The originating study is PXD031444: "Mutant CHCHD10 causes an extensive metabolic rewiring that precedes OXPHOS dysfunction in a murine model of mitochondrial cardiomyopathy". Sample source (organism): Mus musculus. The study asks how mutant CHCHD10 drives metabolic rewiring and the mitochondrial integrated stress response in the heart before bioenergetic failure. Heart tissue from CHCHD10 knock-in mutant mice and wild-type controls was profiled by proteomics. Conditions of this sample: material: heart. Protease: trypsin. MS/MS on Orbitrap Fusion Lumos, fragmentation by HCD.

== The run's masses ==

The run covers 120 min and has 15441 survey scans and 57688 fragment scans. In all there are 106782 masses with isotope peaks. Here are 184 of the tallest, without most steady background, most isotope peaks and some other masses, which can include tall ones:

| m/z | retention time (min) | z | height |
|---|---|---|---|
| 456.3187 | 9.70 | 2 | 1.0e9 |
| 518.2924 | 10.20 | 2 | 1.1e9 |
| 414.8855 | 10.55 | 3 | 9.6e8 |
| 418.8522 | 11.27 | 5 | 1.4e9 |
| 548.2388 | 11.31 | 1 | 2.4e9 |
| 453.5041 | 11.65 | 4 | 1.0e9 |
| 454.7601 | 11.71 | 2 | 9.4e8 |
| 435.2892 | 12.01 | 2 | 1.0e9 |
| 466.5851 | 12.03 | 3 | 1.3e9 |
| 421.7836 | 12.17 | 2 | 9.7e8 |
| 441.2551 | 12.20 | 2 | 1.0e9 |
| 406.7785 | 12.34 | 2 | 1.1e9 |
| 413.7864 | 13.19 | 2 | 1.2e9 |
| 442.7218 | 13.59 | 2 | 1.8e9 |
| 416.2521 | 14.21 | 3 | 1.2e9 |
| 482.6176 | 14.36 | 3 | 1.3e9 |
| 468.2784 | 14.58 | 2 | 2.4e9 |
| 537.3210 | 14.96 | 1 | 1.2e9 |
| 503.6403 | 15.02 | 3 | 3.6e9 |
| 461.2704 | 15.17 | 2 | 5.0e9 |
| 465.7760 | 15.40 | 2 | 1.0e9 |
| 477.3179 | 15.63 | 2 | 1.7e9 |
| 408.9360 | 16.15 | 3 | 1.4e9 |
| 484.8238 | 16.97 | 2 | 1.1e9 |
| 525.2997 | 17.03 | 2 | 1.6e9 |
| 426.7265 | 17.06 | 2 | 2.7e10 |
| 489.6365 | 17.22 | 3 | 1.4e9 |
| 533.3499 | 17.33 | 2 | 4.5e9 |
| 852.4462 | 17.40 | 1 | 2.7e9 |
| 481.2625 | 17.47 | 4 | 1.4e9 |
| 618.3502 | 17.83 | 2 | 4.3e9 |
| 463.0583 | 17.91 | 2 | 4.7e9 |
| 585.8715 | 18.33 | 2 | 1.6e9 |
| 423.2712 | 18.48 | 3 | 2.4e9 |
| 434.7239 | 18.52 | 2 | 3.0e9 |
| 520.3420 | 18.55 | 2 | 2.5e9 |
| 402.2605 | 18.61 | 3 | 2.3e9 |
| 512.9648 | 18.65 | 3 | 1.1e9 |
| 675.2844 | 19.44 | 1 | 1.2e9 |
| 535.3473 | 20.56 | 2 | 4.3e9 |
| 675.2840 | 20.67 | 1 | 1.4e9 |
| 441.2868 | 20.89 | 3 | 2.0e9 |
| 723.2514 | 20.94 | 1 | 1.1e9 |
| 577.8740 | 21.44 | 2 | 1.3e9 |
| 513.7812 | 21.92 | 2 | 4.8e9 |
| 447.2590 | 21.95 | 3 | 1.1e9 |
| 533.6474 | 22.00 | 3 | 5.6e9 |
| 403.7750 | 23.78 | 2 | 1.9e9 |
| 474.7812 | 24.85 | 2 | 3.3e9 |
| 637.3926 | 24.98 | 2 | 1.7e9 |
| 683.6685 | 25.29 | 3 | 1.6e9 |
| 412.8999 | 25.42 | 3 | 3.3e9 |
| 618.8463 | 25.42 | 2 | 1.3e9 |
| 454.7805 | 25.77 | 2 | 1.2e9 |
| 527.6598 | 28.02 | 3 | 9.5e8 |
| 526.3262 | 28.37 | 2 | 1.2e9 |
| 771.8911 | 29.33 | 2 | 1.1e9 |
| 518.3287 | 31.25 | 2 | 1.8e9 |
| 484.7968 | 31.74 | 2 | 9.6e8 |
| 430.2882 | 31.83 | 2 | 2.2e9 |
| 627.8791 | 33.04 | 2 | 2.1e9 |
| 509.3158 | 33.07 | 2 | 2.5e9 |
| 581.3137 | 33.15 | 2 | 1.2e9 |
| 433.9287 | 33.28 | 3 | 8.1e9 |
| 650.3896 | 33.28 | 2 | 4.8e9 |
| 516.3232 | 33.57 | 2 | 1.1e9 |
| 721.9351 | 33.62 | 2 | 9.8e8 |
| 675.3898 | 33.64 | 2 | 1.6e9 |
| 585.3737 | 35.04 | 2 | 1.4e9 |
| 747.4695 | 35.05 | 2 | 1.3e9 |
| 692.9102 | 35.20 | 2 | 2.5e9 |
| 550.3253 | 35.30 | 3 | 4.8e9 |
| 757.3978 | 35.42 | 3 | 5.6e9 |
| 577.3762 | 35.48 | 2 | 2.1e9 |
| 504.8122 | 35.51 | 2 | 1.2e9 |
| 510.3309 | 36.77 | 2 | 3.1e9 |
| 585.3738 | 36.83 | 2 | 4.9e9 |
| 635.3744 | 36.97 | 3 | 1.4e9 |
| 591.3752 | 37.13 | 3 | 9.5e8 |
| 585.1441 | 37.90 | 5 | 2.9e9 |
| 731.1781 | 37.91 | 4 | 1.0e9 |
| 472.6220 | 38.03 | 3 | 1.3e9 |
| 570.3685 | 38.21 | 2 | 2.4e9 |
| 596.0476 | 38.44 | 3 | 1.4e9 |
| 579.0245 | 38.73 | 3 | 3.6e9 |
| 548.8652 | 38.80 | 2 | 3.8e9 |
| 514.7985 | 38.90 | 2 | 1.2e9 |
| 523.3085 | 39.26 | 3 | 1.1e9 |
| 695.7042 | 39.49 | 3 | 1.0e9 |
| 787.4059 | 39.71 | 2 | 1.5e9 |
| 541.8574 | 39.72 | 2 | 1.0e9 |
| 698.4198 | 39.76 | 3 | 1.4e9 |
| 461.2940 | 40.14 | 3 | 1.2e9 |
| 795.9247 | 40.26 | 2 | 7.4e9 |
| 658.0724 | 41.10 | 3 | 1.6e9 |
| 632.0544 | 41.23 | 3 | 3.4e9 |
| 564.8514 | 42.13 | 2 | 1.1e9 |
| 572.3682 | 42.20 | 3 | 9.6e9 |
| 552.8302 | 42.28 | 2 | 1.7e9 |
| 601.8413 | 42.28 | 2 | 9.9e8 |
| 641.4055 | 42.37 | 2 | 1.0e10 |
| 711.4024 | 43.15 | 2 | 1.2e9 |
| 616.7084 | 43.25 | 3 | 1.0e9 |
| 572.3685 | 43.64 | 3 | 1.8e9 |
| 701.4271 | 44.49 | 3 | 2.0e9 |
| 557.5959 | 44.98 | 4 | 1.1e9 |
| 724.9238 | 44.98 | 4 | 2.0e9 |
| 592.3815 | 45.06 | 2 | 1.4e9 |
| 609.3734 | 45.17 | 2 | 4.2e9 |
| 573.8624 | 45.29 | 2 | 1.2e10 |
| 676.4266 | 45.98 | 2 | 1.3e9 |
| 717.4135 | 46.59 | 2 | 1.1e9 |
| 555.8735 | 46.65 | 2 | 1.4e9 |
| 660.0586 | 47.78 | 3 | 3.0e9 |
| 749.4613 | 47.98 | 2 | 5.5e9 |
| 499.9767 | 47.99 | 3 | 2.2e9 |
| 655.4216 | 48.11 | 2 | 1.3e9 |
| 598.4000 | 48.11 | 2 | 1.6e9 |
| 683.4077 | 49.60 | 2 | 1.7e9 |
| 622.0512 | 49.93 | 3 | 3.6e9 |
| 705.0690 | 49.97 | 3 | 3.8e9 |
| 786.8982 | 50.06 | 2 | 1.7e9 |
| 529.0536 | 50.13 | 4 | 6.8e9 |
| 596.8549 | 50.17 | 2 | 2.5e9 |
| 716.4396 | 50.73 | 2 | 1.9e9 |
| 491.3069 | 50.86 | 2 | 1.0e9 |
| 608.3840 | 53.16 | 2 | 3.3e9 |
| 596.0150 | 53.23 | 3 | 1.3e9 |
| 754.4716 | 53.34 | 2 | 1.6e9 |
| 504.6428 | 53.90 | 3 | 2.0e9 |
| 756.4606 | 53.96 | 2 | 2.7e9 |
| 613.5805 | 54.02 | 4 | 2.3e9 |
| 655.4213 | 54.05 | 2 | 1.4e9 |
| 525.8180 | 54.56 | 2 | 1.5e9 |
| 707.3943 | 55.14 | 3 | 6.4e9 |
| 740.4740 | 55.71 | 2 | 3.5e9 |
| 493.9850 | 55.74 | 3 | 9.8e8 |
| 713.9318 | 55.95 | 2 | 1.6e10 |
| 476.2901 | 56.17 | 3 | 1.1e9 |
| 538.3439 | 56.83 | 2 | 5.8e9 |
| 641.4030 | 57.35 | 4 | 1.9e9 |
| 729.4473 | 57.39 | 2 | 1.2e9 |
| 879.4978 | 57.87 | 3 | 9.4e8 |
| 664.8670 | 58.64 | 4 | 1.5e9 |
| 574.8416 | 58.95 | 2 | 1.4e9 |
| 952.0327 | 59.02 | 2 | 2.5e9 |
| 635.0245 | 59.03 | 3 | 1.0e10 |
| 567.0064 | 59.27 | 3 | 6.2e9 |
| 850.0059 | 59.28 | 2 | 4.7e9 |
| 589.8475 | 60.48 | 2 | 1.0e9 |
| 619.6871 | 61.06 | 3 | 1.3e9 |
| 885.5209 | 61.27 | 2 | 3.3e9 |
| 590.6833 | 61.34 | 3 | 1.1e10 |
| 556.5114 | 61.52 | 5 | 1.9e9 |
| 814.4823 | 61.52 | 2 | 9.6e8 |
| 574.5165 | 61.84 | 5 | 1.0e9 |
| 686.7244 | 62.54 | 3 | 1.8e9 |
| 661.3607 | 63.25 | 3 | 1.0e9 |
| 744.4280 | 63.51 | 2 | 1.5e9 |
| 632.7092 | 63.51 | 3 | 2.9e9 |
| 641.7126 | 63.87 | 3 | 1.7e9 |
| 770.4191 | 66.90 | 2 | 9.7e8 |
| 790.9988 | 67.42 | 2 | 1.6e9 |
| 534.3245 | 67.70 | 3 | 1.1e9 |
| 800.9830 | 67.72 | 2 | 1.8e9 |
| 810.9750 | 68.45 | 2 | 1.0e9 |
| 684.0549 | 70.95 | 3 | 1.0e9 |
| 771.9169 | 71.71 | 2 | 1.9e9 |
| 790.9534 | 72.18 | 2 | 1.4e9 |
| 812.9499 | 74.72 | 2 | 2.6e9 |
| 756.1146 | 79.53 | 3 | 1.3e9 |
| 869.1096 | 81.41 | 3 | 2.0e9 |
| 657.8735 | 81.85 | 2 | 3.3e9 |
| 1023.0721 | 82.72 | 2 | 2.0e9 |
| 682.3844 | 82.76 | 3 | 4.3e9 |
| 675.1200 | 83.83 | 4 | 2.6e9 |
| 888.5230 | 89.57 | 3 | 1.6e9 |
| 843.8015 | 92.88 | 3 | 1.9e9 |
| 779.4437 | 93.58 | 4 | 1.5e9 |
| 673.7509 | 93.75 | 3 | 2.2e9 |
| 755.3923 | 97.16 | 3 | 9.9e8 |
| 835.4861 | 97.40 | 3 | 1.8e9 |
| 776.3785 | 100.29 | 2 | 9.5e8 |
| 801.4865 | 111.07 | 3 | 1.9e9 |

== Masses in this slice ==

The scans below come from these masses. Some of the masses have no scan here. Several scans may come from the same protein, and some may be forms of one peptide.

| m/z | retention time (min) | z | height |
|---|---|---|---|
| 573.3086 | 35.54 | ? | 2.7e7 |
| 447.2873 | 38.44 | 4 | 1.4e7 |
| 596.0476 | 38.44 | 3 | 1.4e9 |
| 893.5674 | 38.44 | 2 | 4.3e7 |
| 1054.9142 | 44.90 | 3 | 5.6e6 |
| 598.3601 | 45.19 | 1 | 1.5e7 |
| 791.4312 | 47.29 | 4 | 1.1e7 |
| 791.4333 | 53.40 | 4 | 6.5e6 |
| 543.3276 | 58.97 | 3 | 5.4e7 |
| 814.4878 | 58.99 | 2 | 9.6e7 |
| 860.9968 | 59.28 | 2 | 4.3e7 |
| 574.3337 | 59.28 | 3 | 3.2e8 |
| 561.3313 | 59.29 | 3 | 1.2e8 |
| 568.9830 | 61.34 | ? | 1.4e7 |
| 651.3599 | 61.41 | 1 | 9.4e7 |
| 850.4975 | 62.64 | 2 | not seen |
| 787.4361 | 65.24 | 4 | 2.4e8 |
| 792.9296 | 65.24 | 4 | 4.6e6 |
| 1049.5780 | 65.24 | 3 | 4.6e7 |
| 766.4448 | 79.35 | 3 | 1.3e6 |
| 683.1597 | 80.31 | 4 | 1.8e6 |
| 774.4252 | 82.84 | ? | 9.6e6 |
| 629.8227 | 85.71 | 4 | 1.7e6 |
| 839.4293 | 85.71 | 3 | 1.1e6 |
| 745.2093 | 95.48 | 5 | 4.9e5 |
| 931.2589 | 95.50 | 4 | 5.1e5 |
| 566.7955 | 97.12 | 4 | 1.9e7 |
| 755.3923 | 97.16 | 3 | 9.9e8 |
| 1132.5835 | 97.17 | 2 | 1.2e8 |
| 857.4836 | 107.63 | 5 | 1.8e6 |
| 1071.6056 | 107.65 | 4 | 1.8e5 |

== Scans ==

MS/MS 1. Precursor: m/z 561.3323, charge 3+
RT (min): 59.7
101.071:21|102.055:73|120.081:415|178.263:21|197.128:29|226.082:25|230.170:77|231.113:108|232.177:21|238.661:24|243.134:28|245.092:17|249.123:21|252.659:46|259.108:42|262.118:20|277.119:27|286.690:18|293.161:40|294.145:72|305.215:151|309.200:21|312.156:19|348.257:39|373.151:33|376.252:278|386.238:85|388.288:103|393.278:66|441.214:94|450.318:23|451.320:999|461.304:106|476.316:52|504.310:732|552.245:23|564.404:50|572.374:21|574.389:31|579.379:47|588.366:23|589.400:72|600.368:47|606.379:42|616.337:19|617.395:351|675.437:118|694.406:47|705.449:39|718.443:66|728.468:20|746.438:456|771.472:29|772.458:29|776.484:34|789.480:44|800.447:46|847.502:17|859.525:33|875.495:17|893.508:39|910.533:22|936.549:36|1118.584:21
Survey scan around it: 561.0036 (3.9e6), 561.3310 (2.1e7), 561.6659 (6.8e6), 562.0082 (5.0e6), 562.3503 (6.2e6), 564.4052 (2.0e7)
Interpreted peaks: 451.320 is y1 +K(+304.21); 564.404 is y2 +I; 789.480 is y4 +N(-17.03)Q; 936.549 is y5 +F; 376.252 is b1 +(+304.21)-A; 504.310 is b2 +Q; 617.395 is b3 +L; 746.438 is b4 +E; 893.508 is b5 +F; 1118.584 is b7 +N(-17.03)Q; 675.437 is y3-NH3; 771.472 is y4-H2O; 772.458 is y4-NH3; 600.368 is b3-NH3; 875.495 is b5-H2O; 348.257 is a1; 476.316 is a2; 589.400 is a3; 718.443 is a4; 226.082 is int(N(-17.03)Q); 243.134 is int(LE); 245.092 is int(FN(-17.03)); 249.123 is int(EF-CO); 259.108 is int(EF-H2O); 277.119 is int(EF); 373.151 is int(FN(-17.03)Q); 101.071 is imm(Q); 102.055 is imm(E); 120.081 is imm(F); 305.215 is whole tag
Top candidate: (+304.21)-AQLEFN(-17.03)QIK(+304.21)
Est. probability: 0.50
Could also be: (+304.21)-AQLEFNQ(-17.03)IK(+304.21) (prob. 0.25)

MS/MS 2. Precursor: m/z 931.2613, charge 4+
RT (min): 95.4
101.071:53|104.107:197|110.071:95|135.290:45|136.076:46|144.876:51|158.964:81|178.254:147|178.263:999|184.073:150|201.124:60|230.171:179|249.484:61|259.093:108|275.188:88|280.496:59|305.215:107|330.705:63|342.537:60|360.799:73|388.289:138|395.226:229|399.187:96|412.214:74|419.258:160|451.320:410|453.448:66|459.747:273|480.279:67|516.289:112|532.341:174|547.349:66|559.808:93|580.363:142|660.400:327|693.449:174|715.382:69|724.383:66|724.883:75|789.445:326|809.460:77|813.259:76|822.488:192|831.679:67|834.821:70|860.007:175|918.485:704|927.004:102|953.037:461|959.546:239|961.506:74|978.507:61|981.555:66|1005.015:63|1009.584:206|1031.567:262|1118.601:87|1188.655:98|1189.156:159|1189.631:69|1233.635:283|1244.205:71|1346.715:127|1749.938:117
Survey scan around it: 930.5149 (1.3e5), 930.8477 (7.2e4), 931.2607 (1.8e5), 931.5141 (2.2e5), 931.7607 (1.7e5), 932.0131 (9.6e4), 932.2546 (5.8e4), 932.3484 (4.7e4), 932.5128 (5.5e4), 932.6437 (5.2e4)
Interpreted peaks: 451.320 is y1 +K(+304.21); 580.363 is y2 +E; 693.449 is y3 +L; 822.488 is y4 +E; 959.546 is y5 +H; 480.279 is y5++; 860.007 is y10++; 953.037 is y12++ +GE; 1009.584 is y13++ +L; 1188.655 is y16++ +TEQ; 419.258 is b1 +(+304.21)-N; 532.341 is b2 +L; 660.400 is b3 +Q; 789.445 is b4 +E; 918.485 is b5 +E; 1031.567 is b6 +I; 1118.601 is b7 +S; 1233.635 is b8 +D; 1346.715 is b9 +L; 927.004 is parent-NH3++++; 201.124 is int(IS); 259.093 is int(EE); 547.349 is int(K(+304.21)N); 101.071 is imm(Q); 110.071 is imm(H); 305.215 is whole tag; 1189.156 is y16++ iso1
Top candidate: (+304.21)-NLQEEISDLTEQLGEGGK(+304.21)NVHELEK(+304.21)
Est. probability: 0.99

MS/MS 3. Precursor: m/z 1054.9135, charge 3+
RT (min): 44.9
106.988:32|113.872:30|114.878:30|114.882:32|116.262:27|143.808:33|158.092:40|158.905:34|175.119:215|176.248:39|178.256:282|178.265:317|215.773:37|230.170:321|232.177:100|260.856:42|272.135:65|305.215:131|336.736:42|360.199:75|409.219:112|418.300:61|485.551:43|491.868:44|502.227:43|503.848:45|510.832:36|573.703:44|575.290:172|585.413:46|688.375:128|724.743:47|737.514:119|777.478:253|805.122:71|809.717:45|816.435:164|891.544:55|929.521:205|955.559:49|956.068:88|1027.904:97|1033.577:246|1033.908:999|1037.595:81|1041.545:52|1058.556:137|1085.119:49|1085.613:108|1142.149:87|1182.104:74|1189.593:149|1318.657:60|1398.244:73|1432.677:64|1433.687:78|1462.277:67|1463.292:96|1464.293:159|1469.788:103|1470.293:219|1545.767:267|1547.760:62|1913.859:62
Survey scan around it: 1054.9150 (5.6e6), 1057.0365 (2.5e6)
Interpreted peaks: 175.119 is y1 +R; 360.199 is y3 +AN; 575.290 is y5 +SQ; 688.375 is y6 +L; 816.435 is y7 +Q; 929.521 is y8 +I; 1058.556 is y9 +E; 1189.593 is y10 +M; 1318.657 is y11 +E; 1432.677 is y12 +N; 1545.767 is y13 +L; 737.514 is b1 +(+304.21)-K(+304.21); 585.413 is b2++ +K(+304.21); 158.092 is y1-NH3; 272.135 is y2-NH3; 1041.545 is y9-NH3; 1033.577 is parent-CH4SO+++; 305.215 is whole tag; 1433.687 is y12 iso1
Top candidate: (+304.21)-K(+304.21)K(+304.21)M(+15.99)EGDLNEMEIQLSQANR
Est. probability: 0.99

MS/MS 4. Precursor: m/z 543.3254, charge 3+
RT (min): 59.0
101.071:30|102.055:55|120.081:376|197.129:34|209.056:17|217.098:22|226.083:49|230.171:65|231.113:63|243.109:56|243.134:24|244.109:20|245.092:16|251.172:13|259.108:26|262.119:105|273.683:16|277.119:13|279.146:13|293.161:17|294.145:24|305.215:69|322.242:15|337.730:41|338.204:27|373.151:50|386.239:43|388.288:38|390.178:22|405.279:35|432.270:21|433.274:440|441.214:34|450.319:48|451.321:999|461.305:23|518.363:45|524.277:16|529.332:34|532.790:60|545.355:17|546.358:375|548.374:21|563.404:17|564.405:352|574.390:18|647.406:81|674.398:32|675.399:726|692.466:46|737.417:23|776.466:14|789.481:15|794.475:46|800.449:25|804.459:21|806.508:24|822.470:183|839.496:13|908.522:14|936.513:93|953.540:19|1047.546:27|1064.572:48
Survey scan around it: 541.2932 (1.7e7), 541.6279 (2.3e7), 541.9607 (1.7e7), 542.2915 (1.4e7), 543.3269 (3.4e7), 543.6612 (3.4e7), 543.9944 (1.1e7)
Interpreted peaks: 451.321 is y1 +K(+304.21); 564.405 is y2 +I; 692.466 is y3 +Q; 806.508 is y4 +N; 433.274 is b1 +(+304.21)-Q; 546.358 is b2 +L; 675.399 is b3 +E; 822.470 is b4 +F; 936.513 is b5 +N; 1064.572 is b6 +Q; 789.481 is y4-NH3; 529.332 is b2-NH3; 804.459 is b4-H2O; 1047.546 is b6-NH3; 405.279 is a1; 518.363 is a2; 647.406 is a3; 794.475 is a4; 908.522 is a5; 243.109 is int(NQ); 243.134 is int(LE); 259.108 is int(EF-H2O); 262.119 is int(FN); 277.119 is int(EF); 390.178 is int(FNQ); 101.071 is imm(Q); 102.055 is imm(E); 120.081 is imm(F); 305.215 is whole tag
Top candidate: (+304.21)-QLEFNQIK(+304.21)
Est. probability: 0.99

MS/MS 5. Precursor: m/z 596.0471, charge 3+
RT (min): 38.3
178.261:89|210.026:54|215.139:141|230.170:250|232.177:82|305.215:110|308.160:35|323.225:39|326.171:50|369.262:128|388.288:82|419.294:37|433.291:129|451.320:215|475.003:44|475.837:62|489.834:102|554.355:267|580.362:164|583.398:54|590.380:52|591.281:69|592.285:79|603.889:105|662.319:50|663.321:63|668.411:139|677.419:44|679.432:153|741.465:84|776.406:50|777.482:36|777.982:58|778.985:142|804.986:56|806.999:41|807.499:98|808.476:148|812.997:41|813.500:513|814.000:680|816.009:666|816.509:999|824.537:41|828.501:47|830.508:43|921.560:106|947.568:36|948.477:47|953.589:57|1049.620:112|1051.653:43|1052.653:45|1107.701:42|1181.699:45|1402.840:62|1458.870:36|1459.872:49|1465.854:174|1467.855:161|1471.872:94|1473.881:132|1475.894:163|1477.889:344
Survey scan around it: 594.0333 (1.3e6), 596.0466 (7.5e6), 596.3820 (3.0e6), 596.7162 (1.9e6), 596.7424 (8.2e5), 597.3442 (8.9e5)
Interpreted peaks: 451.320 is y1 +K(+304.21); 580.362 is y2 +E; 679.432 is y3 +V; 808.476 is y4 +E; 921.560 is y5 +L; 1049.620 is y6 +Q; 369.262 is b1++ +(+304.21)-K(+304.21); 433.291 is b2++ +Q; 489.834 is b3++ +L; 1107.701 is b4 +E; 554.355 is b4++; 603.889 is b5++ +V; 668.411 is b6++ +E; 305.215 is whole tag
Top candidate: (+304.21)-K(+304.21)QLEVEK(+304.21)
Est. probability: 0.99

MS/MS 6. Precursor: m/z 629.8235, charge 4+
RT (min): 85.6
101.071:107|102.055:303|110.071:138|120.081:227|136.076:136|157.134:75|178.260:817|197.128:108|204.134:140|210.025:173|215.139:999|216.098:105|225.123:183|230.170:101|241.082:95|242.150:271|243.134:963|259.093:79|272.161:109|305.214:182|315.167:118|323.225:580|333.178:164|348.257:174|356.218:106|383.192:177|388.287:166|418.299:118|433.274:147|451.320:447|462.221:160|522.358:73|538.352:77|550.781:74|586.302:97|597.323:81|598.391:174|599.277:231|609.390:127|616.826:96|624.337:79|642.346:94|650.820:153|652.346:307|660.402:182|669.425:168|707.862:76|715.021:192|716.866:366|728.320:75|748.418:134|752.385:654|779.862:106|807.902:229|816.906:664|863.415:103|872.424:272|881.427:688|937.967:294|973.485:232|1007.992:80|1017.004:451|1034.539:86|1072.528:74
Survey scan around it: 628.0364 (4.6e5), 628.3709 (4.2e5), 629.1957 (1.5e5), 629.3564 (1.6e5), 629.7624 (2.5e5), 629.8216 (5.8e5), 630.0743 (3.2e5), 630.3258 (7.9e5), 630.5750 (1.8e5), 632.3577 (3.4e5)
Interpreted peaks: 451.320 is y1 +K(+304.21); 616.826 is y8++; 652.346 is y9++ +A; 716.866 is y10++ +E; 752.385 is y11++ +A; 816.906 is y12++ +E; 881.427 is y13++ +E; 937.967 is y14++ +L; 973.485 is y15++ +A; 1017.004 is y16++ +S; 243.134 is b2 +LE; 356.218 is b3 +L; 642.346 is b6 +QSA; 748.418 is y4-H2O; 707.862 is y10-H2O++; 807.902 is y12-H2O++; 872.424 is y13-H2O++; 1007.992 is y16-H2O++; 1072.528 is y17-NH3++; 225.123 is b2-H2O; 624.337 is b6-H2O; 215.139 is a2; 216.098 is int(QS); 241.082 is int(EE-H2O); 242.150 is int(LQ); 259.093 is int(EE); 272.161 is int(SAL); 101.071 is imm(Q); 102.055 is imm(E); 110.071 is imm(H); 305.214 is whole tag
Top candidate: LELQSALEEAEASLEHEEGK(+304.21)
Est. probability: 0.99

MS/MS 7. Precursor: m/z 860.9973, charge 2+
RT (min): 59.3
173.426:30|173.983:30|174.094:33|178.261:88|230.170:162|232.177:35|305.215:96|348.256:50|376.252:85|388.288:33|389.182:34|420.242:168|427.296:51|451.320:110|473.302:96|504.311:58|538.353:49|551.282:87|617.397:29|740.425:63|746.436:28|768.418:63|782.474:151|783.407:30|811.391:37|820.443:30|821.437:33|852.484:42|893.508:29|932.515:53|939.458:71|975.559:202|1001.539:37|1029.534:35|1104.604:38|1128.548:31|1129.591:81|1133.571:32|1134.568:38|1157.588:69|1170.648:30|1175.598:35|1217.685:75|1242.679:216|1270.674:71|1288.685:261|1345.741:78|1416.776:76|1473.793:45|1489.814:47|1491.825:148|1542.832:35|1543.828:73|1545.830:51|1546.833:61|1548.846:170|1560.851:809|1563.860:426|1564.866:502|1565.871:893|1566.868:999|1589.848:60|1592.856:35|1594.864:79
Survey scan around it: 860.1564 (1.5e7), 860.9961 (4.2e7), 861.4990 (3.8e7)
Interpreted peaks: nothing assigned
Top candidate: none found

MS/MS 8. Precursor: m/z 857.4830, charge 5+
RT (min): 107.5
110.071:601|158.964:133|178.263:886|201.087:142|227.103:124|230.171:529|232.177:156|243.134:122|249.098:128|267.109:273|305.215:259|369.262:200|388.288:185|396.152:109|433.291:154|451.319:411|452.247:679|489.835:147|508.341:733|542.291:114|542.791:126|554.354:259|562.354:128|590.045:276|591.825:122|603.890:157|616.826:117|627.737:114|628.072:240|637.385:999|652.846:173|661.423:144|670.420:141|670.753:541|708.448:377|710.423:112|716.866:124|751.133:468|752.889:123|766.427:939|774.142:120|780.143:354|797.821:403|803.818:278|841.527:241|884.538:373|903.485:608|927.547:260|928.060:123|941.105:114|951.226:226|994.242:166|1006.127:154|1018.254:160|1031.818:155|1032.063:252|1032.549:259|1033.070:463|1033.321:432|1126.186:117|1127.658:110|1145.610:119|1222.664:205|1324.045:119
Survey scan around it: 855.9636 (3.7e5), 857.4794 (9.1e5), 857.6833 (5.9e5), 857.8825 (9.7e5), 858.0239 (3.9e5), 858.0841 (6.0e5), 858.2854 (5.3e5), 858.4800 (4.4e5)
Against scan 6, this peptide measures about 1767.11 Da heavier. Shared peaks include that scan's y1, y8++ and y10++.
Interpreted peaks: 451.319 is y1 +K(+304.21); 508.341 is y2 +G; 637.385 is y3 +E; 766.427 is y4 +E; 903.485 is y5 +H; 452.247 is y5++; 1145.610 is y7 +LE; 616.826 is y8++ +S; 716.866 is y10++ +EA; 369.262 is b1++ +(+304.21)-K(+304.21); 433.291 is b2++ +Q; 489.835 is b3++ +L; 554.354 is b4++ +E; 603.890 is b5++ +V; 590.045 is b7+++ +EK(+304.21); 941.105 is b8++ +L; 627.737 is b8+++; 670.753 is b9+++ +E; 708.448 is b10+++ +L; 1126.186 is b11++ +Q; 751.133 is b11+++; 780.143 is b12+++ +S; 803.818 is b13+++ +A; 884.538 is b15+++ +LE; 927.547 is b16+++ +E; 951.226 is b17+++ +A; 994.242 is b18+++ +E; 201.087 is int(EA); 243.134 is int(LE); 249.098 is int(EH-H2O); 267.109 is int(EH); 396.152 is int(EHE); 562.354 is int(EK(+304.21)); 661.423 is int(VEK(+304.21)); 110.071 is imm(H); 305.215 is whole tag; 628.072 is b8+++ iso1
Top candidate: (+304.21)-K(+304.21)QLEVEK(+304.21)LELQSALEEAEASLEHEEGK(+304.21)
Est. probability: 0.99

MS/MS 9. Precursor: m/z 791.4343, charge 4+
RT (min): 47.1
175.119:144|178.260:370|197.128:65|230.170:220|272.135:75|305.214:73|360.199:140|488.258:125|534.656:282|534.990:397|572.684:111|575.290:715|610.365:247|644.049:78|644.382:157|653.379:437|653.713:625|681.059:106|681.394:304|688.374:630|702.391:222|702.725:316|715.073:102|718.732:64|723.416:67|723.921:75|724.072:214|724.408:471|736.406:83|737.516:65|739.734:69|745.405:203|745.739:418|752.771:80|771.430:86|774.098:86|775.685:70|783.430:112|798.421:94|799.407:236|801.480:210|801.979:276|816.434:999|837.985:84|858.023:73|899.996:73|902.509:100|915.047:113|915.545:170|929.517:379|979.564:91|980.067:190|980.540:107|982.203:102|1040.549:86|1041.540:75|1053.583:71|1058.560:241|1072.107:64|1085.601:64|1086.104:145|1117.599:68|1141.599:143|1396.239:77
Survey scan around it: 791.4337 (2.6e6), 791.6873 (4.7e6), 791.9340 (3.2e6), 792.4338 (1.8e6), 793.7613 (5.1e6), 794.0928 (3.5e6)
The same neutral mass as scan 3, at another charge, but 2 min later. A modification may sit on another residue here, which would move the fragments between the two sites. The peaks in common include scan 3's b1, y1, y3, y5, y6, y7, y8 and y9.
Interpreted peaks: 175.119 is y1 +R; 360.199 is y3 +AN; 488.258 is y4 +Q; 575.290 is y5 +S; 688.374 is y6 +L; 816.434 is y7 +Q; 929.517 is y8 +I; 1058.560 is y9 +E; 737.516 is b1 +(+304.21)-K(+304.21); 801.480 is b6++; 534.656 is b6+++; 858.023 is b7++ +L; 915.047 is b8++ +N; 610.365 is b8+++; 979.564 is b9++ +E; 653.379 is b9+++; 702.391 is b10+++ +M(+15.99); 1117.599 is b11++ +E; 745.405 is b11+++; 272.135 is y2-NH3; 798.421 is y7-H2O; 799.407 is y7-NH3; 1040.549 is y9-H2O; 1041.540 is y9-NH3; 1141.599 is y10-CH4SO; 305.214 is whole tag; 534.990 is b6+++ iso1; 653.713 is b9+++ iso1; 702.725 is b10+++ iso1; 745.739 is b11+++ iso1; 801.979 is b6++ iso1; 915.545 is b8++ iso1; 980.067 is b9++ iso1
Top candidate: (+304.21)-K(+304.21)K(+304.21)MEGDLNEM(+15.99)EIQLSQANR
Est. probability: 0.99

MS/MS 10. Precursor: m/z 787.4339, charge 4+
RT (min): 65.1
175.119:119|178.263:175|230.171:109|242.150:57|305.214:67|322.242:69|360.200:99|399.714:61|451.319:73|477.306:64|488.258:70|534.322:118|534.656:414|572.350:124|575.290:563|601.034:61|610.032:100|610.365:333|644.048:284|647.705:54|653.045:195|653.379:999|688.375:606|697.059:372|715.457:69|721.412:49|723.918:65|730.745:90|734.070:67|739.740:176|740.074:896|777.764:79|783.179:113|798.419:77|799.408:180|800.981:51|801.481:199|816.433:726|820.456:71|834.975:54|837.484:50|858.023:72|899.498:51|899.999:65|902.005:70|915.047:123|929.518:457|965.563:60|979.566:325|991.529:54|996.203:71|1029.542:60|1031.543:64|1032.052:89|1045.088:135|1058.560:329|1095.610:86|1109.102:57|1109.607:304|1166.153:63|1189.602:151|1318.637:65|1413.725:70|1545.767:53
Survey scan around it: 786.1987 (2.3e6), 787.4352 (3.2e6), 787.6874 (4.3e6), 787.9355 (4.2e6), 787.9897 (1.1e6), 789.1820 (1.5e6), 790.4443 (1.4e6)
Relative to scan 9, the neutral mass is about 16.00 Da lighter. The peaks in common include that scan's y1, y3, y4, y5, y6, y7, y8 and y9. Moved by the same mass, divided by the ion's charge: scan 9's b10+++ to 697.059, b11++ to 1109.607, b11+++ to 740.074.
Interpreted peaks: 175.119 is y1 +R; 360.200 is y3 +AN; 488.258 is y4 +Q; 575.290 is y5 +S; 688.375 is y6 +L; 816.433 is y7 +Q; 929.518 is y8 +I; 1058.560 is y9 +E; 1189.602 is y10 +M; 1318.637 is y11 +E; 1545.767 is y13 +LN; 715.457 is b4++; 477.306 is b4+++; 801.481 is b6++ +GD; 534.656 is b6+++; 858.023 is b7++ +L; 572.350 is b7+++; 915.047 is b8++ +N; 610.365 is b8+++; 979.566 is b9++ +E; 653.379 is b9+++; 1045.088 is b10++ +M; 697.059 is b10+++; 1109.607 is b11++ +E; 740.074 is b11+++; 1166.153 is b12++ +I; 777.764 is b12+++; 820.456 is b13+++ +Q; 798.419 is y7-H2O; 799.408 is y7-NH3; 399.714 is y7-H2O++; 783.179 is parent-NH3++++; 242.150 is int(IQ); 305.214 is whole tag
Top candidate: (+304.21)-K(+304.21)K(+304.21)MEGDLNEMEIQLSQANR
Est. probability: 0.99

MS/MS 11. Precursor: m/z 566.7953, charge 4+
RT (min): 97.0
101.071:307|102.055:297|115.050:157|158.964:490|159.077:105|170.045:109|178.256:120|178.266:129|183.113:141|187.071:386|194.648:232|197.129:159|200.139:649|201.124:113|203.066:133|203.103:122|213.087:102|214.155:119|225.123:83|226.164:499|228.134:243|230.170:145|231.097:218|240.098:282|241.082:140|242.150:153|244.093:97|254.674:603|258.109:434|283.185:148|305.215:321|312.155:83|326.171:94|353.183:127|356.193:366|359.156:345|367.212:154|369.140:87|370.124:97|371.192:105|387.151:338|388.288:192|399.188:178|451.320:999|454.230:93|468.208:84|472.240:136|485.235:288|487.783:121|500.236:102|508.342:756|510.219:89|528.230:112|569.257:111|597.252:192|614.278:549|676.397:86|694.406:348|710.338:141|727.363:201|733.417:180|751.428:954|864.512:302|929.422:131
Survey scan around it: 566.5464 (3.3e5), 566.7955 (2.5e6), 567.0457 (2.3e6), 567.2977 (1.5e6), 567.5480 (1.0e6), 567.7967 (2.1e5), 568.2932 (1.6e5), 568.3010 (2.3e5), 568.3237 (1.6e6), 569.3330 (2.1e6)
Interpreted peaks: 451.320 is y1 +K(+304.21); 226.164 is y1++; 508.342 is y2 +G; 254.674 is y2++; 283.185 is y3++ +G; 694.406 is y4 +E; 751.428 is y5 +G; 864.512 is y6 +L; 228.134 is b2 +NL; 356.193 is b3 +Q; 485.235 is b4 +E; 614.278 is b5 +E; 727.363 is b6 +I; 929.422 is b8 +SD; 676.397 is y4-H2O; 733.417 is y5-H2O; 367.212 is y5-H2O++; 487.783 is y7-H2O++; 468.208 is b4-NH3; 597.252 is b5-NH3; 710.338 is b6-NH3; 200.139 is a2; 115.050 is int(GG); 159.077 is int(GE-CO); 183.113 is int(IS-H2O); 187.071 is int(GE); 201.124 is int(IS); 203.066 is int(SD); 203.103 is int(TE-CO); 213.087 is int(TE-H2O); 214.155 is int(LQ-CO); 231.097 is int(TE); 240.098 is int(QE-H2O); 242.150 is int(LQ); 244.093 is int(GEG); 258.109 is int(QE); 353.183 is int(LQE-H2O); 359.156 is int(TEQ); 369.140 is int(QEE-H2O); 371.192 is int(LQE); 387.151 is int(QEE); 472.240 is int(LTEQ); 500.236 is int(LQEE); 101.071 is imm(Q); 102.055 is imm(E); 305.215 is whole tag
Top candidate: NLQEEISDLTEQLGEGGK(+304.21)
Est. probability: 0.99

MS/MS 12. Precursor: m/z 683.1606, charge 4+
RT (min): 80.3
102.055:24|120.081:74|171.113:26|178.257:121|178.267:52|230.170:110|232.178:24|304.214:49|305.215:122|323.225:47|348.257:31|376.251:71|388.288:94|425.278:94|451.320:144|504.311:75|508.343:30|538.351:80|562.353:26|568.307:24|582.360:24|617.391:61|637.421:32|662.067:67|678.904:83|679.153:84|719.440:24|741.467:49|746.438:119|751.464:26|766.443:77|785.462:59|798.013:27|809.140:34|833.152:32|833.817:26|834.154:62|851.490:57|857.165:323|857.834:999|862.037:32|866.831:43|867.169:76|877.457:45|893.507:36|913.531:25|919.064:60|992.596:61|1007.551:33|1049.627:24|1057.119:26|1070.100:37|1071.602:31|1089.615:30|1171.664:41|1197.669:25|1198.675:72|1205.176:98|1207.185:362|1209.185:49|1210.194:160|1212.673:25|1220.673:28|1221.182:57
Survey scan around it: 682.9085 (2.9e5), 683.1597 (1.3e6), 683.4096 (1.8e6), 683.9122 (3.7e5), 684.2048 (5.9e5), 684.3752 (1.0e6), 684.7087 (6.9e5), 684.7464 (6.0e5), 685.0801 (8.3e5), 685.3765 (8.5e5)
Interpreted peaks: 451.320 is y1 +K(+304.21); 304.214 is y2++ +R; 425.278 is y4++ +IE; 1049.627 is y6 +AE; 741.467 is y7++ +K(+304.21); 798.013 is y8++ +I; 862.037 is y9++ +Q; 919.064 is y10++ +N; 992.596 is y11++ +F; 662.067 is y11+++; 1057.119 is y12++ +E; 785.462 is y14+++ +QL; 376.251 is b1 +(+304.21)-A; 504.311 is b2 +Q; 617.391 is b3 +L; 746.438 is b4 +E; 893.507 is b5 +F; 1007.551 is b6 +N; 719.440 is y3-NH3; 348.257 is a1; 678.904 is parent-NH3++++; 102.055 is imm(E); 120.081 is imm(F); 305.215 is whole tag; 679.153 is parent-NH3++++ iso1
Top candidate: (+304.21)-AQLEFNQIK(+304.21)AEIERK(+304.21)
Est. probability: 0.99

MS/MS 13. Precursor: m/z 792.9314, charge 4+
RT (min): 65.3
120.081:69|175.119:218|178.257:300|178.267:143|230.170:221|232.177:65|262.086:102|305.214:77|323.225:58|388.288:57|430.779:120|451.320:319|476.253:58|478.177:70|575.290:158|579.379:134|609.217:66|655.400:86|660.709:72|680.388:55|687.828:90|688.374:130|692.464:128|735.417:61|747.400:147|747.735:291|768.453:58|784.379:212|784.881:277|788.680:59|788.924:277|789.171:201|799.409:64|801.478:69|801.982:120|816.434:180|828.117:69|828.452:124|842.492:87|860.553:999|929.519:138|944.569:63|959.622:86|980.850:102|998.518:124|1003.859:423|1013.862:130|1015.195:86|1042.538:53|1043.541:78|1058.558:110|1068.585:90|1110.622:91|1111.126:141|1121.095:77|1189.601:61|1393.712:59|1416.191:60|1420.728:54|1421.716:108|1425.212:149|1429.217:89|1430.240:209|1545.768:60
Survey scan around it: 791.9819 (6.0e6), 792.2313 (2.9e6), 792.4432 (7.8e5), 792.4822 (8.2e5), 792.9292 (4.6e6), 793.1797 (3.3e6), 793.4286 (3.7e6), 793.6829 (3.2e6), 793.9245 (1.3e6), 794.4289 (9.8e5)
Interpreted peaks: 175.119 is y1 +R; 575.290 is y5; 688.374 is y6 +L; 816.434 is y7 +Q; 929.519 is y8 +I; 1058.558 is y9 +E; 1189.601 is y10 +M; 784.379 is y13++ +LNE(+21.98); 801.478 is b6++; 660.709 is b9+++ +LNE(+21.98); 747.400 is b11+++ +ME; 799.409 is y7-NH3; 788.680 is parent-NH3++++; 305.214 is whole tag; 747.735 is b11+++ iso1; 784.881 is y13++ iso1; 801.982 is b6++ iso1
Top candidate: (+304.21)-K(+304.21)K(+304.21)MEGDLNEMEIQLSQANR and a sodium ion in place of a proton (+21.982 Da), position not fixed by the fragments
Est. probability: 0.40

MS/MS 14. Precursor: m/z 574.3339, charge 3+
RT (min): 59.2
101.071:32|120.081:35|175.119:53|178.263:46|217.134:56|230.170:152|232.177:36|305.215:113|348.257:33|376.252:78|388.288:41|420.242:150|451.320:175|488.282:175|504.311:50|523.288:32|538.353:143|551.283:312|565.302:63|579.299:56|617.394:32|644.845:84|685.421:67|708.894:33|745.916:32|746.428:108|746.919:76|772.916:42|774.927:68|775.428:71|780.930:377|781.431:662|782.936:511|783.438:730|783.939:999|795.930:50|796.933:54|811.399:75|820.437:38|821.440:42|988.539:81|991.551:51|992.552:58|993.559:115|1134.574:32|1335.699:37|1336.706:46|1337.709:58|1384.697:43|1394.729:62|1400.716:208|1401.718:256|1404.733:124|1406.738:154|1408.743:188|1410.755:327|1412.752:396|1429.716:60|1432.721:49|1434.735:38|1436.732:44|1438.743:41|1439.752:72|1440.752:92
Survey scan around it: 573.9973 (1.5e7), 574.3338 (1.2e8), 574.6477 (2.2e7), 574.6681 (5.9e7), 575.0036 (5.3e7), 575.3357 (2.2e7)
Interpreted peaks: nothing assigned
Top candidate: unknown

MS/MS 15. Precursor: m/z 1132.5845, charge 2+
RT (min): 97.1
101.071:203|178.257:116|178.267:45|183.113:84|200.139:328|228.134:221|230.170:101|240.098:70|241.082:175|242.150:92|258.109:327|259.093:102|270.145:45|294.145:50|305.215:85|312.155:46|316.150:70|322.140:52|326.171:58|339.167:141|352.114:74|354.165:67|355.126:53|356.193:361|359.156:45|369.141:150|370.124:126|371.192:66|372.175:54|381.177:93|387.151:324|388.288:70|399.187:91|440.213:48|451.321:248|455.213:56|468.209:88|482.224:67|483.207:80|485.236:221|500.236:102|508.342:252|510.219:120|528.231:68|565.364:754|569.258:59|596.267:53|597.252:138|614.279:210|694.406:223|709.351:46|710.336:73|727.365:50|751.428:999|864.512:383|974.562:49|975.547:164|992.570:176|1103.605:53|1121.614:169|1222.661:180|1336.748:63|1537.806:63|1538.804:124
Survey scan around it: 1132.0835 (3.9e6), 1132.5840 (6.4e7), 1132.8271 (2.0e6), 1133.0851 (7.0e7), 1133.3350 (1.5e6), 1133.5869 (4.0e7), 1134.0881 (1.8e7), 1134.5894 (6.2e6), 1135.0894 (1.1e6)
Same neutral mass as scan 11, in a different charge state and at about the same time. Recurring here: scan 11's b4, b5, b6, y1, y2, y4, y5 and y6.
Interpreted peaks: 451.321 is y1 +K(+304.21); 508.342 is y2 +G; 565.364 is y3 +G; 694.406 is y4 +E; 751.428 is y5 +G; 864.512 is y6 +L; 992.570 is y7 +Q; 1121.614 is y8 +E; 1222.661 is y9 +T; 1537.806 is y12 +SDL; 228.134 is b2 +NL; 356.193 is b3 +Q; 485.236 is b4 +E; 614.279 is b5 +E; 727.365 is b6 +I; 974.562 is y7-H2O; 975.547 is y7-NH3; 1103.605 is y8-H2O; 339.167 is b3-NH3; 468.209 is b4-NH3; 596.267 is b5-H2O; 597.252 is b5-NH3; 709.351 is b6-H2O; 710.336 is b6-NH3; 200.139 is a2; 240.098 is int(QE-H2O); 241.082 is int(EE-H2O); 242.150 is int(LQ); 258.109 is int(QE); 259.093 is int(EE); 316.150 is int(ISD); 354.165 is int(EEI-H2O); 359.156 is int(TEQ); 369.141 is int(QEE-H2O); 371.192 is int(LQE); 372.175 is int(EEI); 387.151 is int(QEE); 500.236 is int(LQEE); 101.071 is imm(Q); 305.215 is whole tag
Top candidate: NLQEEISDLTEQLGEGGK(+304.21)
Est. probability: 0.99

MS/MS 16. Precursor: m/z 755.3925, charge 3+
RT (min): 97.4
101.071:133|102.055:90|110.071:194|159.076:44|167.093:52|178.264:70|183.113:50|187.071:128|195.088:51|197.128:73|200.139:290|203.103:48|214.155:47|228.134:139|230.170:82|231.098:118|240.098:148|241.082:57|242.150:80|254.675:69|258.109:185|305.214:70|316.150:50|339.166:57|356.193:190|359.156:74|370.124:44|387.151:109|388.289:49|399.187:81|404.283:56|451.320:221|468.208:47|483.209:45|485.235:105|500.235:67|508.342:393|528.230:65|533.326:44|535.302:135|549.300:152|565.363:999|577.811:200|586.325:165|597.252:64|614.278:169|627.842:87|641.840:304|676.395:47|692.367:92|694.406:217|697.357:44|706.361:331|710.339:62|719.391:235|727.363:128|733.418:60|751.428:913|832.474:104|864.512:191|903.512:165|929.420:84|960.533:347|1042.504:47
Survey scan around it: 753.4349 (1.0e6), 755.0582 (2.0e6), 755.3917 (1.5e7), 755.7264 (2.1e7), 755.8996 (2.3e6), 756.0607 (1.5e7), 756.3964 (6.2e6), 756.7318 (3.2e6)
The same neutral mass as scan 15, at another charge and at about the same time. Recurring here: that scan's b5, b6, y1, y2, y3, y4, y5 and y6.
Interpreted peaks: 451.320 is y1 +K(+304.21); 508.342 is y2 +G; 254.675 is y2++; 565.363 is y3 +G; 694.406 is y4 +E; 751.428 is y5 +G; 864.512 is y6 +L; 228.134 is b2 +NL; 356.193 is b3 +Q; 485.235 is b4 +E; 614.278 is b5 +E; 727.363 is b6 +I; 929.420 is b8 +SD; 1042.504 is b9 +L; 676.395 is y4-H2O; 733.418 is y5-H2O; 339.166 is b3-NH3; 468.208 is b4-NH3; 597.252 is b5-NH3; 710.339 is b6-NH3; 200.139 is a2; 159.076 is int(GE-CO); 187.071 is int(GE); 203.103 is int(TE-CO); 214.155 is int(LQ-CO); 231.098 is int(TE); 240.098 is int(QE-H2O); 242.150 is int(LQ); 258.109 is int(QE); 316.150 is int(ISD); 359.156 is int(TEQ); 387.151 is int(QEE); 500.235 is int(LQEE); 101.071 is imm(Q); 102.055 is imm(E); 305.214 is whole tag
Top candidate: NLQEEISDLTEQLGEGGK(+304.21)
Est. probability: 0.99

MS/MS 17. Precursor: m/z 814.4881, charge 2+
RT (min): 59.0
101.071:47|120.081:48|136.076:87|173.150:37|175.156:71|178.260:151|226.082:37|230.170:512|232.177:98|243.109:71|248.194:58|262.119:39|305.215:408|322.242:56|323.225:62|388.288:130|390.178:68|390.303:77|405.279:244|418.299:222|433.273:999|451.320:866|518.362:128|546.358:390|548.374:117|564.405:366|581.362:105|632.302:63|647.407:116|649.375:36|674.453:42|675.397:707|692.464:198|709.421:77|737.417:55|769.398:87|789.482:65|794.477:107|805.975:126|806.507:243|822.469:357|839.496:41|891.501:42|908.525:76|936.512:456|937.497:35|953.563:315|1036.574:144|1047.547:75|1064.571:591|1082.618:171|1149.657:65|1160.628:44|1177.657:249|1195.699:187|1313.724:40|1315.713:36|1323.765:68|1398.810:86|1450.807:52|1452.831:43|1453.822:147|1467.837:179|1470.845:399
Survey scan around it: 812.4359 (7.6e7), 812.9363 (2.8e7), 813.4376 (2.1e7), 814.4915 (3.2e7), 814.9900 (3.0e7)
Same neutral mass as scan 4, at another charge and at about the same time. The peaks in common include scan 4's b3, b4, b5, b6, y1, y2, y3 and y4.
Interpreted peaks: 451.320 is y1 +K(+304.21); 564.405 is y2 +I; 692.464 is y3 +Q; 806.507 is y4 +N; 1082.618 is y6 +EF; 1195.699 is y7 +L; 433.273 is b1 +(+304.21)-Q; 546.358 is b2 +L; 675.397 is b3 +E; 822.469 is b4 +F; 936.512 is b5 +N; 1064.571 is b6 +Q; 1177.657 is b7 +I; 674.453 is y3-H2O; 789.482 is y4-NH3; 1047.547 is b6-NH3; 1160.628 is b7-NH3; 405.279 is a1; 518.362 is a2; 647.407 is a3; 794.477 is a4; 1036.574 is a6; 1149.657 is a7; 805.975 is parent-NH3++; 243.109 is int(NQ); 262.119 is int(FN); 390.178 is int(FNQ); 101.071 is imm(Q); 120.081 is imm(F); 305.215 is whole tag
Top candidate: (+304.21)-QLEFNQIK(+304.21)
Est. probability: 0.99

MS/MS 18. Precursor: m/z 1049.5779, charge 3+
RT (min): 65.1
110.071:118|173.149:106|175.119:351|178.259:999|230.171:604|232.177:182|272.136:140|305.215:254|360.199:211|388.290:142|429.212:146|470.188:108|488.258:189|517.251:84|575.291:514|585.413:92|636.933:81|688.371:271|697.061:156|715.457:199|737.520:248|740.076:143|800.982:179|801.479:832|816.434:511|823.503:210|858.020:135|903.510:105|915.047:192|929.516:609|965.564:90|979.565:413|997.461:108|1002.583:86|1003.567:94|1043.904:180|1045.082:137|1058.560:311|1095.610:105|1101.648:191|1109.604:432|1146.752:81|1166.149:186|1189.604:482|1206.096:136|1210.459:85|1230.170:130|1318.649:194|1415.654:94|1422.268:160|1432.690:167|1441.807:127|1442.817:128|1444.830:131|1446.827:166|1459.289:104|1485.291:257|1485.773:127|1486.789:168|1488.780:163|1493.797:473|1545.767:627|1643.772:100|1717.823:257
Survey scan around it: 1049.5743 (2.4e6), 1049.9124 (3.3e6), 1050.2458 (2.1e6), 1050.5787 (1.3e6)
Same neutral mass as scan 10, in a different charge state and at about the same time. The peaks in common include that scan's y5, y6, y7, y8, y9, y10, y11 and y13.
Interpreted peaks: 175.119 is y1 +R; 360.199 is y3 +AN; 488.258 is y4 +Q; 575.291 is y5 +S; 688.371 is y6 +L; 816.434 is y7 +Q; 929.516 is y8 +I; 1058.560 is y9 +E; 1189.604 is y10 +M; 1318.649 is y11 +E; 1432.690 is y12 +N; 1545.767 is y13 +L; 1717.823 is y15 +GD; 737.520 is b1 +(+304.21)-K(+304.21); 585.413 is b2++ +K(+304.21); 715.457 is b4++ +ME; 801.479 is b6++ +GD; 858.020 is b7++ +L; 915.047 is b8++ +N; 979.565 is b9++ +E; 1045.082 is b10++ +M; 1109.604 is b11++ +E; 1166.149 is b12++ +I; 1230.170 is b13++ +Q; 1486.789 is b18++; 272.136 is y2-NH3; 1415.654 is y12-NH3; 1643.772 is y14-NH3; 1043.904 is parent-NH3+++; 305.215 is whole tag
Top candidate: (+304.21)-K(+304.21)K(+304.21)MEGDLNEMEIQLSQANR
Est. probability: 0.99

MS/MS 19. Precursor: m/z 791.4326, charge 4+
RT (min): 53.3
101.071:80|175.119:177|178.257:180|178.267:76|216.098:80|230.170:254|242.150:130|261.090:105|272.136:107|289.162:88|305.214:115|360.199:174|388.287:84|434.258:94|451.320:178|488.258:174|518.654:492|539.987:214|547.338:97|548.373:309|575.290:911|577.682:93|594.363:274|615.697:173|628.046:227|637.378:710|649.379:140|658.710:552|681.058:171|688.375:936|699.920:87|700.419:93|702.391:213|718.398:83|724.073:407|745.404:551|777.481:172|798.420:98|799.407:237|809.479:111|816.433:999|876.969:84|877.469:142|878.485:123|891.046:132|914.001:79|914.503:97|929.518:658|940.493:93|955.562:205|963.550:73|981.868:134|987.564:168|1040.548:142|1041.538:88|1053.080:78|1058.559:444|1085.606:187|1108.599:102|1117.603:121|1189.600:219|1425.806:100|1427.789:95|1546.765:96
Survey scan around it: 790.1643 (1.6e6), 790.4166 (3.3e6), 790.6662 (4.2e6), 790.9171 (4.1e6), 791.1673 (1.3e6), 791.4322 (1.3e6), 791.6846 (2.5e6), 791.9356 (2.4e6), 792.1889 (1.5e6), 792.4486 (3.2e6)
The same precursor as scan 9, but 6 min later. A modification may sit on another residue here, which would move the fragments between the two sites. Recurring here: scan 9's y1, y3, y4, y5, y6, y7, y8 and y9.
Interpreted peaks: 175.119 is y1 +R; 289.162 is y2 +N; 360.199 is y3 +A; 488.258 is y4 +Q; 575.290 is y5 +S; 688.375 is y6 +L; 816.433 is y7 +Q; 929.518 is y8 +I; 1058.559 is y9 +E; 1189.600 is y10 +M; 809.479 is b6++; 539.987 is b6+++; 577.682 is b7+++ +L; 615.697 is b8+++ +N; 987.564 is b9++ +E; 658.710 is b9+++; 1053.080 is b10++ +M; 702.391 is b10+++; 1117.603 is b11++ +E; 745.404 is b11+++; 272.136 is y2-NH3; 798.420 is y7-H2O; 799.407 is y7-NH3; 1040.548 is y9-H2O; 1041.538 is y9-NH3; 1108.599 is b11-H2O++; 216.098 is int(SQ); 242.150 is int(IQ); 261.090 is int(EM); 101.071 is imm(Q); 305.214 is whole tag
Top candidate: (+304.21)-K(+304.21)K(+304.21)M(+15.99)EGDLNEMEIQLSQANR
Est. probability: 0.99

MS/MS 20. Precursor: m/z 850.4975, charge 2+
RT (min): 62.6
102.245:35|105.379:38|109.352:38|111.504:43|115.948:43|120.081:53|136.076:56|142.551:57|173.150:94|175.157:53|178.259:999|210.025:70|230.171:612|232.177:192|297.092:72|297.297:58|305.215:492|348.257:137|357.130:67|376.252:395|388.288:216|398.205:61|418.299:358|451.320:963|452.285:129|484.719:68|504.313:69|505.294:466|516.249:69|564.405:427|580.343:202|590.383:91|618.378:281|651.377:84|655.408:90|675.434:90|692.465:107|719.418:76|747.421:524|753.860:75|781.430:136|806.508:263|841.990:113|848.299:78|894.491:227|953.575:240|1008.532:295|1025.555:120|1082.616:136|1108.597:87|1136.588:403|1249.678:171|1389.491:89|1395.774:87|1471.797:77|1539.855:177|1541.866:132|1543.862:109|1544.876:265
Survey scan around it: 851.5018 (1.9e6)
Relative to scan 17, the neutral mass is about 72.02 Da heavier. Shared peaks include that scan's y1, y2, y3, y4 and y6. Shifted by that mass: that scan's b1 to 505.294 (b2 here), b2 to 618.378 (b3 here), b3 to 747.421 (b4 here), b4 to 894.491 (b5 here), b5 to 1008.532 (b6 here).
Interpreted peaks: 451.320 is y1 +K(+304.21); 564.405 is y2 +I; 692.465 is y3 +Q; 806.508 is y4 +N; 953.575 is y5 +F; 1082.616 is y6 +E; 376.252 is b1 +(+304.21)-A; 505.294 is b2 +Q(+0.98); 618.378 is b3 +L; 747.421 is b4 +E; 894.491 is b5 +F; 1008.532 is b6 +N; 1136.588 is b7 +Q; 1249.678 is b8 +I; 675.434 is y3-NH3; 348.257 is a1; 590.383 is a3; 1108.597 is a7; 841.990 is parent-NH3++; 120.081 is imm(F); 305.215 is whole tag
Top candidate: (+304.21)-AQ(+0.98)LEFNQIK(+304.21)
Est. probability: 0.99

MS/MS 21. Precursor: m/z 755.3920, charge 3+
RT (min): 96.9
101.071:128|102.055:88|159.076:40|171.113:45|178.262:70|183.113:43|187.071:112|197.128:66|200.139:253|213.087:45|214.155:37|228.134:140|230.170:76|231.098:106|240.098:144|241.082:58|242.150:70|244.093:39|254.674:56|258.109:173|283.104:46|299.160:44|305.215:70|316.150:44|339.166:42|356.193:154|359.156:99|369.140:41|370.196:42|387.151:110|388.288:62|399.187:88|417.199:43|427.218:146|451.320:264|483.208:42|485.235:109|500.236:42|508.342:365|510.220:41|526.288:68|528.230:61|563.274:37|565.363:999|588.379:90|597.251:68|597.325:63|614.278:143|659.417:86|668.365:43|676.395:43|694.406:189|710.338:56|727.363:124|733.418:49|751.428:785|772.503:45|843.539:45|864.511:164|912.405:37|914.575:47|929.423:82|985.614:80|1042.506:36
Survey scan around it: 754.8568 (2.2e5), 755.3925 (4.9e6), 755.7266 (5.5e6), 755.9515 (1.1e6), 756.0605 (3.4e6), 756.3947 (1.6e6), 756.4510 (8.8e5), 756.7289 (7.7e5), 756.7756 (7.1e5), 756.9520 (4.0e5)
Same neutral mass as scan 15, at another charge and at about the same time. Recurring here: scan 15's b5, b6, y1, y2, y3, y4, y5 and y6.
Interpreted peaks: 451.320 is y1 +K(+304.21); 508.342 is y2 +G; 254.674 is y2++; 565.363 is y3 +G; 694.406 is y4 +E; 751.428 is y5 +G; 864.511 is y6 +L; 228.134 is b2 +NL; 356.193 is b3 +Q; 485.235 is b4 +E; 614.278 is b5 +E; 727.363 is b6 +I; 929.423 is b8 +SD; 1042.506 is b9 +L; 676.395 is y4-H2O; 733.418 is y5-H2O; 339.166 is b3-NH3; 597.251 is b5-NH3; 710.338 is b6-NH3; 200.139 is a2; 159.076 is int(GE-CO); 171.113 is int(LG); 187.071 is int(GE); 213.087 is int(TE-H2O); 214.155 is int(LQ-CO); 231.098 is int(TE); 240.098 is int(QE-H2O); 242.150 is int(LQ); 244.093 is int(GEG); 258.109 is int(QE); 316.150 is int(ISD); 359.156 is int(TEQ); 369.140 is int(QEE-H2O); 387.151 is int(QEE); 417.199 is int(SDLT); 500.236 is int(LQEE); 101.071 is imm(Q); 102.055 is imm(E); 305.215 is whole tag
Top candidate: NLQEEISDLTEQLGEGGK(+304.21)
Est. probability: 0.99

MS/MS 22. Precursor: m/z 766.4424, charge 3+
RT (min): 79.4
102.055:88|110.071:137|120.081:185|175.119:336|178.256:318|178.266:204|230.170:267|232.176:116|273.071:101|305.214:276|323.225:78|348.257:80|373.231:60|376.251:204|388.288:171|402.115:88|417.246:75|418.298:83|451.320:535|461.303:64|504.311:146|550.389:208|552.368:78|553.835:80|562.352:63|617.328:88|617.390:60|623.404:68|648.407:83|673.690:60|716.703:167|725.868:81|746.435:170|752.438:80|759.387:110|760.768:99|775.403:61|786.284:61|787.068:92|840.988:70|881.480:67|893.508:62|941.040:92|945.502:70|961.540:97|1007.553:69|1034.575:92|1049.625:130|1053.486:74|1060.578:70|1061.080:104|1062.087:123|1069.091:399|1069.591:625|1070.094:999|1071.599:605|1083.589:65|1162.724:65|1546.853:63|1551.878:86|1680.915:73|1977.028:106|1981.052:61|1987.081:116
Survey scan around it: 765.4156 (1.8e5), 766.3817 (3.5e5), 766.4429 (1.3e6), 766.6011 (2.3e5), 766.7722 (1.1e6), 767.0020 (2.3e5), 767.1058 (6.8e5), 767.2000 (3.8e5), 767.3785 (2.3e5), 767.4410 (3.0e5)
Compared with scan 12, the neutral mass is about 432.31 Da lighter. Recurring here: scan 12's b1, b2, b3, b4, b5 and b6. Moved by the same mass: that scan's y6 to 617.328 (y5 here).
Interpreted peaks: 175.119 is y1 +R; 417.246 is y3 +IE; 617.328 is y5 +AE; 1049.625 is y6 +K(+304.21); 1162.724 is y7 +I; 1551.878 is y10 +FNQ; 1680.915 is y11 +E; 961.540 is y13++ +QL; 376.251 is b1 +(+304.21)-A; 504.311 is b2 +Q; 617.390 is b3 +L; 746.435 is b4 +E; 893.508 is b5 +F; 1007.553 is b6 +N; 840.988 is b9++ +QIK(+304.21); 941.040 is b11++ +AE; 1062.087 is b13++ +IE; 348.257 is a1; 760.768 is parent-NH3+++; 102.055 is imm(E); 120.081 is imm(F); 305.214 is whole tag
Top candidate: (+304.21)-AQLEFNQIK(+304.21)AEIER
Est. probability: 0.99

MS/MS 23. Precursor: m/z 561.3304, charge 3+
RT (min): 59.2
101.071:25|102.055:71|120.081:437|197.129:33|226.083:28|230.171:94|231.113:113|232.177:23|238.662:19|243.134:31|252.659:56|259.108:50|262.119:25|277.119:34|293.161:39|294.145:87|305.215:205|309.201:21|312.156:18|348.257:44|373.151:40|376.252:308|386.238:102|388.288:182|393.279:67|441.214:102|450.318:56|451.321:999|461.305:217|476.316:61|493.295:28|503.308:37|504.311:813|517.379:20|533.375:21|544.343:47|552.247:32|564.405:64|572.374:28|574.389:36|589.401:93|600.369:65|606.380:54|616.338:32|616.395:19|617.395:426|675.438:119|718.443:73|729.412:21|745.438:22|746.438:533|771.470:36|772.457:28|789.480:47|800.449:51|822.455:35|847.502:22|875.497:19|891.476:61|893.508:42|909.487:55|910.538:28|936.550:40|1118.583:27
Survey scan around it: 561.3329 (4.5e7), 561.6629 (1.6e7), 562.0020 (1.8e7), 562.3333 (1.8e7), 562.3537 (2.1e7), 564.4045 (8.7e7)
Against scan 20, this peptide measures about 18.01 Da lighter. Recurring here: that scan's b1, y1 and y2. Shifted by that mass: scan 20's b7 to 1118.583.
Interpreted peaks: 451.321 is y1 +K(+304.21); 564.405 is y2 +I; 789.480 is y4 +N(-17.03)Q; 936.550 is y5 +F; 376.252 is b1 +(+304.21)-A; 504.311 is b2 +Q; 617.395 is b3 +L; 746.438 is b4 +E; 893.508 is b5 +F; 1118.583 is b7 +N(-17.03)Q; 675.438 is y3-NH3; 771.470 is y4-H2O; 772.457 is y4-NH3; 600.369 is b3-NH3; 729.412 is b4-NH3; 875.497 is b5-H2O; 348.257 is a1; 476.316 is a2; 589.401 is a3; 718.443 is a4; 226.083 is int(N(-17.03)Q); 243.134 is int(LE); 259.108 is int(EF-H2O); 277.119 is int(EF); 373.151 is int(FN(-17.03)Q); 101.071 is imm(Q); 102.055 is imm(E); 120.081 is imm(F); 305.215 is whole tag
Top candidate: (+304.21)-AQLEFN(-17.03)QIK(+304.21)
Est. probability: 0.50
Could also be: (+304.21)-AQLEFNQ(-17.03)IK(+304.21) (prob. 0.25)

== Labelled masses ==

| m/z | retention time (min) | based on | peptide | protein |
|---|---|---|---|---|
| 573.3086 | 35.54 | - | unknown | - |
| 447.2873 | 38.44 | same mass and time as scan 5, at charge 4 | (+304.21)-K(+304.21)QLEVEK(+304.21) | Myh6 |
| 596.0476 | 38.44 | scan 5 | (+304.21)-K(+304.21)QLEVEK(+304.21) | Myh6 |
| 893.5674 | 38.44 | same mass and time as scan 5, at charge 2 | (+304.21)-K(+304.21)QLEVEK(+304.21) | Myh6 |
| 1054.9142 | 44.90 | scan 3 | (+304.21)-K(+304.21)K(+304.21)M(+15.99)EGDLNEMEIQLSQANR | Myh6 |
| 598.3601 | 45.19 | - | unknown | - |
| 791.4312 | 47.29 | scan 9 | (+304.21)-K(+304.21)K(+304.21)MEGDLNEM(+15.99)EIQLSQANR | Myh6 |
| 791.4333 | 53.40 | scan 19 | (+304.21)-K(+304.21)K(+304.21)M(+15.99)EGDLNEMEIQLSQANR | Myh6 |
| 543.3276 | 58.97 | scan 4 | (+304.21)-QLEFNQIK(+304.21) | Myh6 (or a close relative) |
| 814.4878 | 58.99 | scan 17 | (+304.21)-QLEFNQIK(+304.21) | Myh6 (or a close relative) |
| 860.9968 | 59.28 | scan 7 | unknown | - |
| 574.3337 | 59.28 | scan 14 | unknown | - |
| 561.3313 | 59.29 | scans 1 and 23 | (+304.21)-AQLEFN(-17.03)QIK(+304.21) (uncertain) | Myh6 (or a close relative), if the peptide is right |
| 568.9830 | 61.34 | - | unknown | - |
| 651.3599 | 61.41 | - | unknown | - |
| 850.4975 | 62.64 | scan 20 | (+304.21)-AQ(+0.98)LEFNQIK(+304.21) | Myh6 (or a close relative) |
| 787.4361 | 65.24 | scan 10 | (+304.21)-K(+304.21)K(+304.21)MEGDLNEMEIQLSQANR | Myh6 |
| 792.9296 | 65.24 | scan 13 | (+304.21)-K(+304.21)K(+304.21)MEGDLNEMEIQLSQANR with a sodium ion in place of a proton (+21.982 Da) (unlocalised) (only a guess) | Myh6, if the peptide is right |
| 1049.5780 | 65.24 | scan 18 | (+304.21)-K(+304.21)K(+304.21)MEGDLNEMEIQLSQANR | Myh6 |
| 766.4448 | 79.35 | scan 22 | (+304.21)-AQLEFNQIK(+304.21)AEIER | Myh6 (or a close relative) |
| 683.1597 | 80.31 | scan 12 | (+304.21)-AQLEFNQIK(+304.21)AEIERK(+304.21) | Myh6 (or a close relative) |
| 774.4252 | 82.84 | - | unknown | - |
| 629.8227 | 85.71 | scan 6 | LELQSALEEAEASLEHEEGK(+304.21) | Myh6 (or a close relative) |
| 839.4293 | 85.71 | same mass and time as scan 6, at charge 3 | LELQSALEEAEASLEHEEGK(+304.21) | Myh6 (or a close relative) |
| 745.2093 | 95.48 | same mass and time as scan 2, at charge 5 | (+304.21)-NLQEEISDLTEQLGEGGK(+304.21)NVHELEK(+304.21) | Myh6 |
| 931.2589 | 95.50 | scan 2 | (+304.21)-NLQEEISDLTEQLGEGGK(+304.21)NVHELEK(+304.21) | Myh6 |
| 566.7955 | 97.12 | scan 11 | NLQEEISDLTEQLGEGGK(+304.21) | Myh6 |
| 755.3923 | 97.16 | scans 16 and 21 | NLQEEISDLTEQLGEGGK(+304.21) | Myh6 |
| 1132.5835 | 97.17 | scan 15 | NLQEEISDLTEQLGEGGK(+304.21) | Myh6 |
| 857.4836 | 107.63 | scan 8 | (+304.21)-K(+304.21)QLEVEK(+304.21)LELQSALEEAEASLEHEEGK(+304.21) | Myh6 |
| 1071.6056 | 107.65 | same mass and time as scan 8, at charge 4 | (+304.21)-K(+304.21)QLEVEK(+304.21)LELQSALEEAEASLEHEEGK(+304.21) | Myh6 |

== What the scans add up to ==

- Scans 2, 3, 4, 5, 6, 8, 9, 10, 11, 12, 15, 16, 17, 18, 19, 20, 21 and 22: 10 peptides of Myosin-6 (Myh6, Q02566). These scans cover residues 1506-1530, 1533-1559, 1563-1577 and 1618-1636 of its 1938 residues. 5 of the peptides could also come from a close relative. Scans 1, 13 and 23 may belong here too.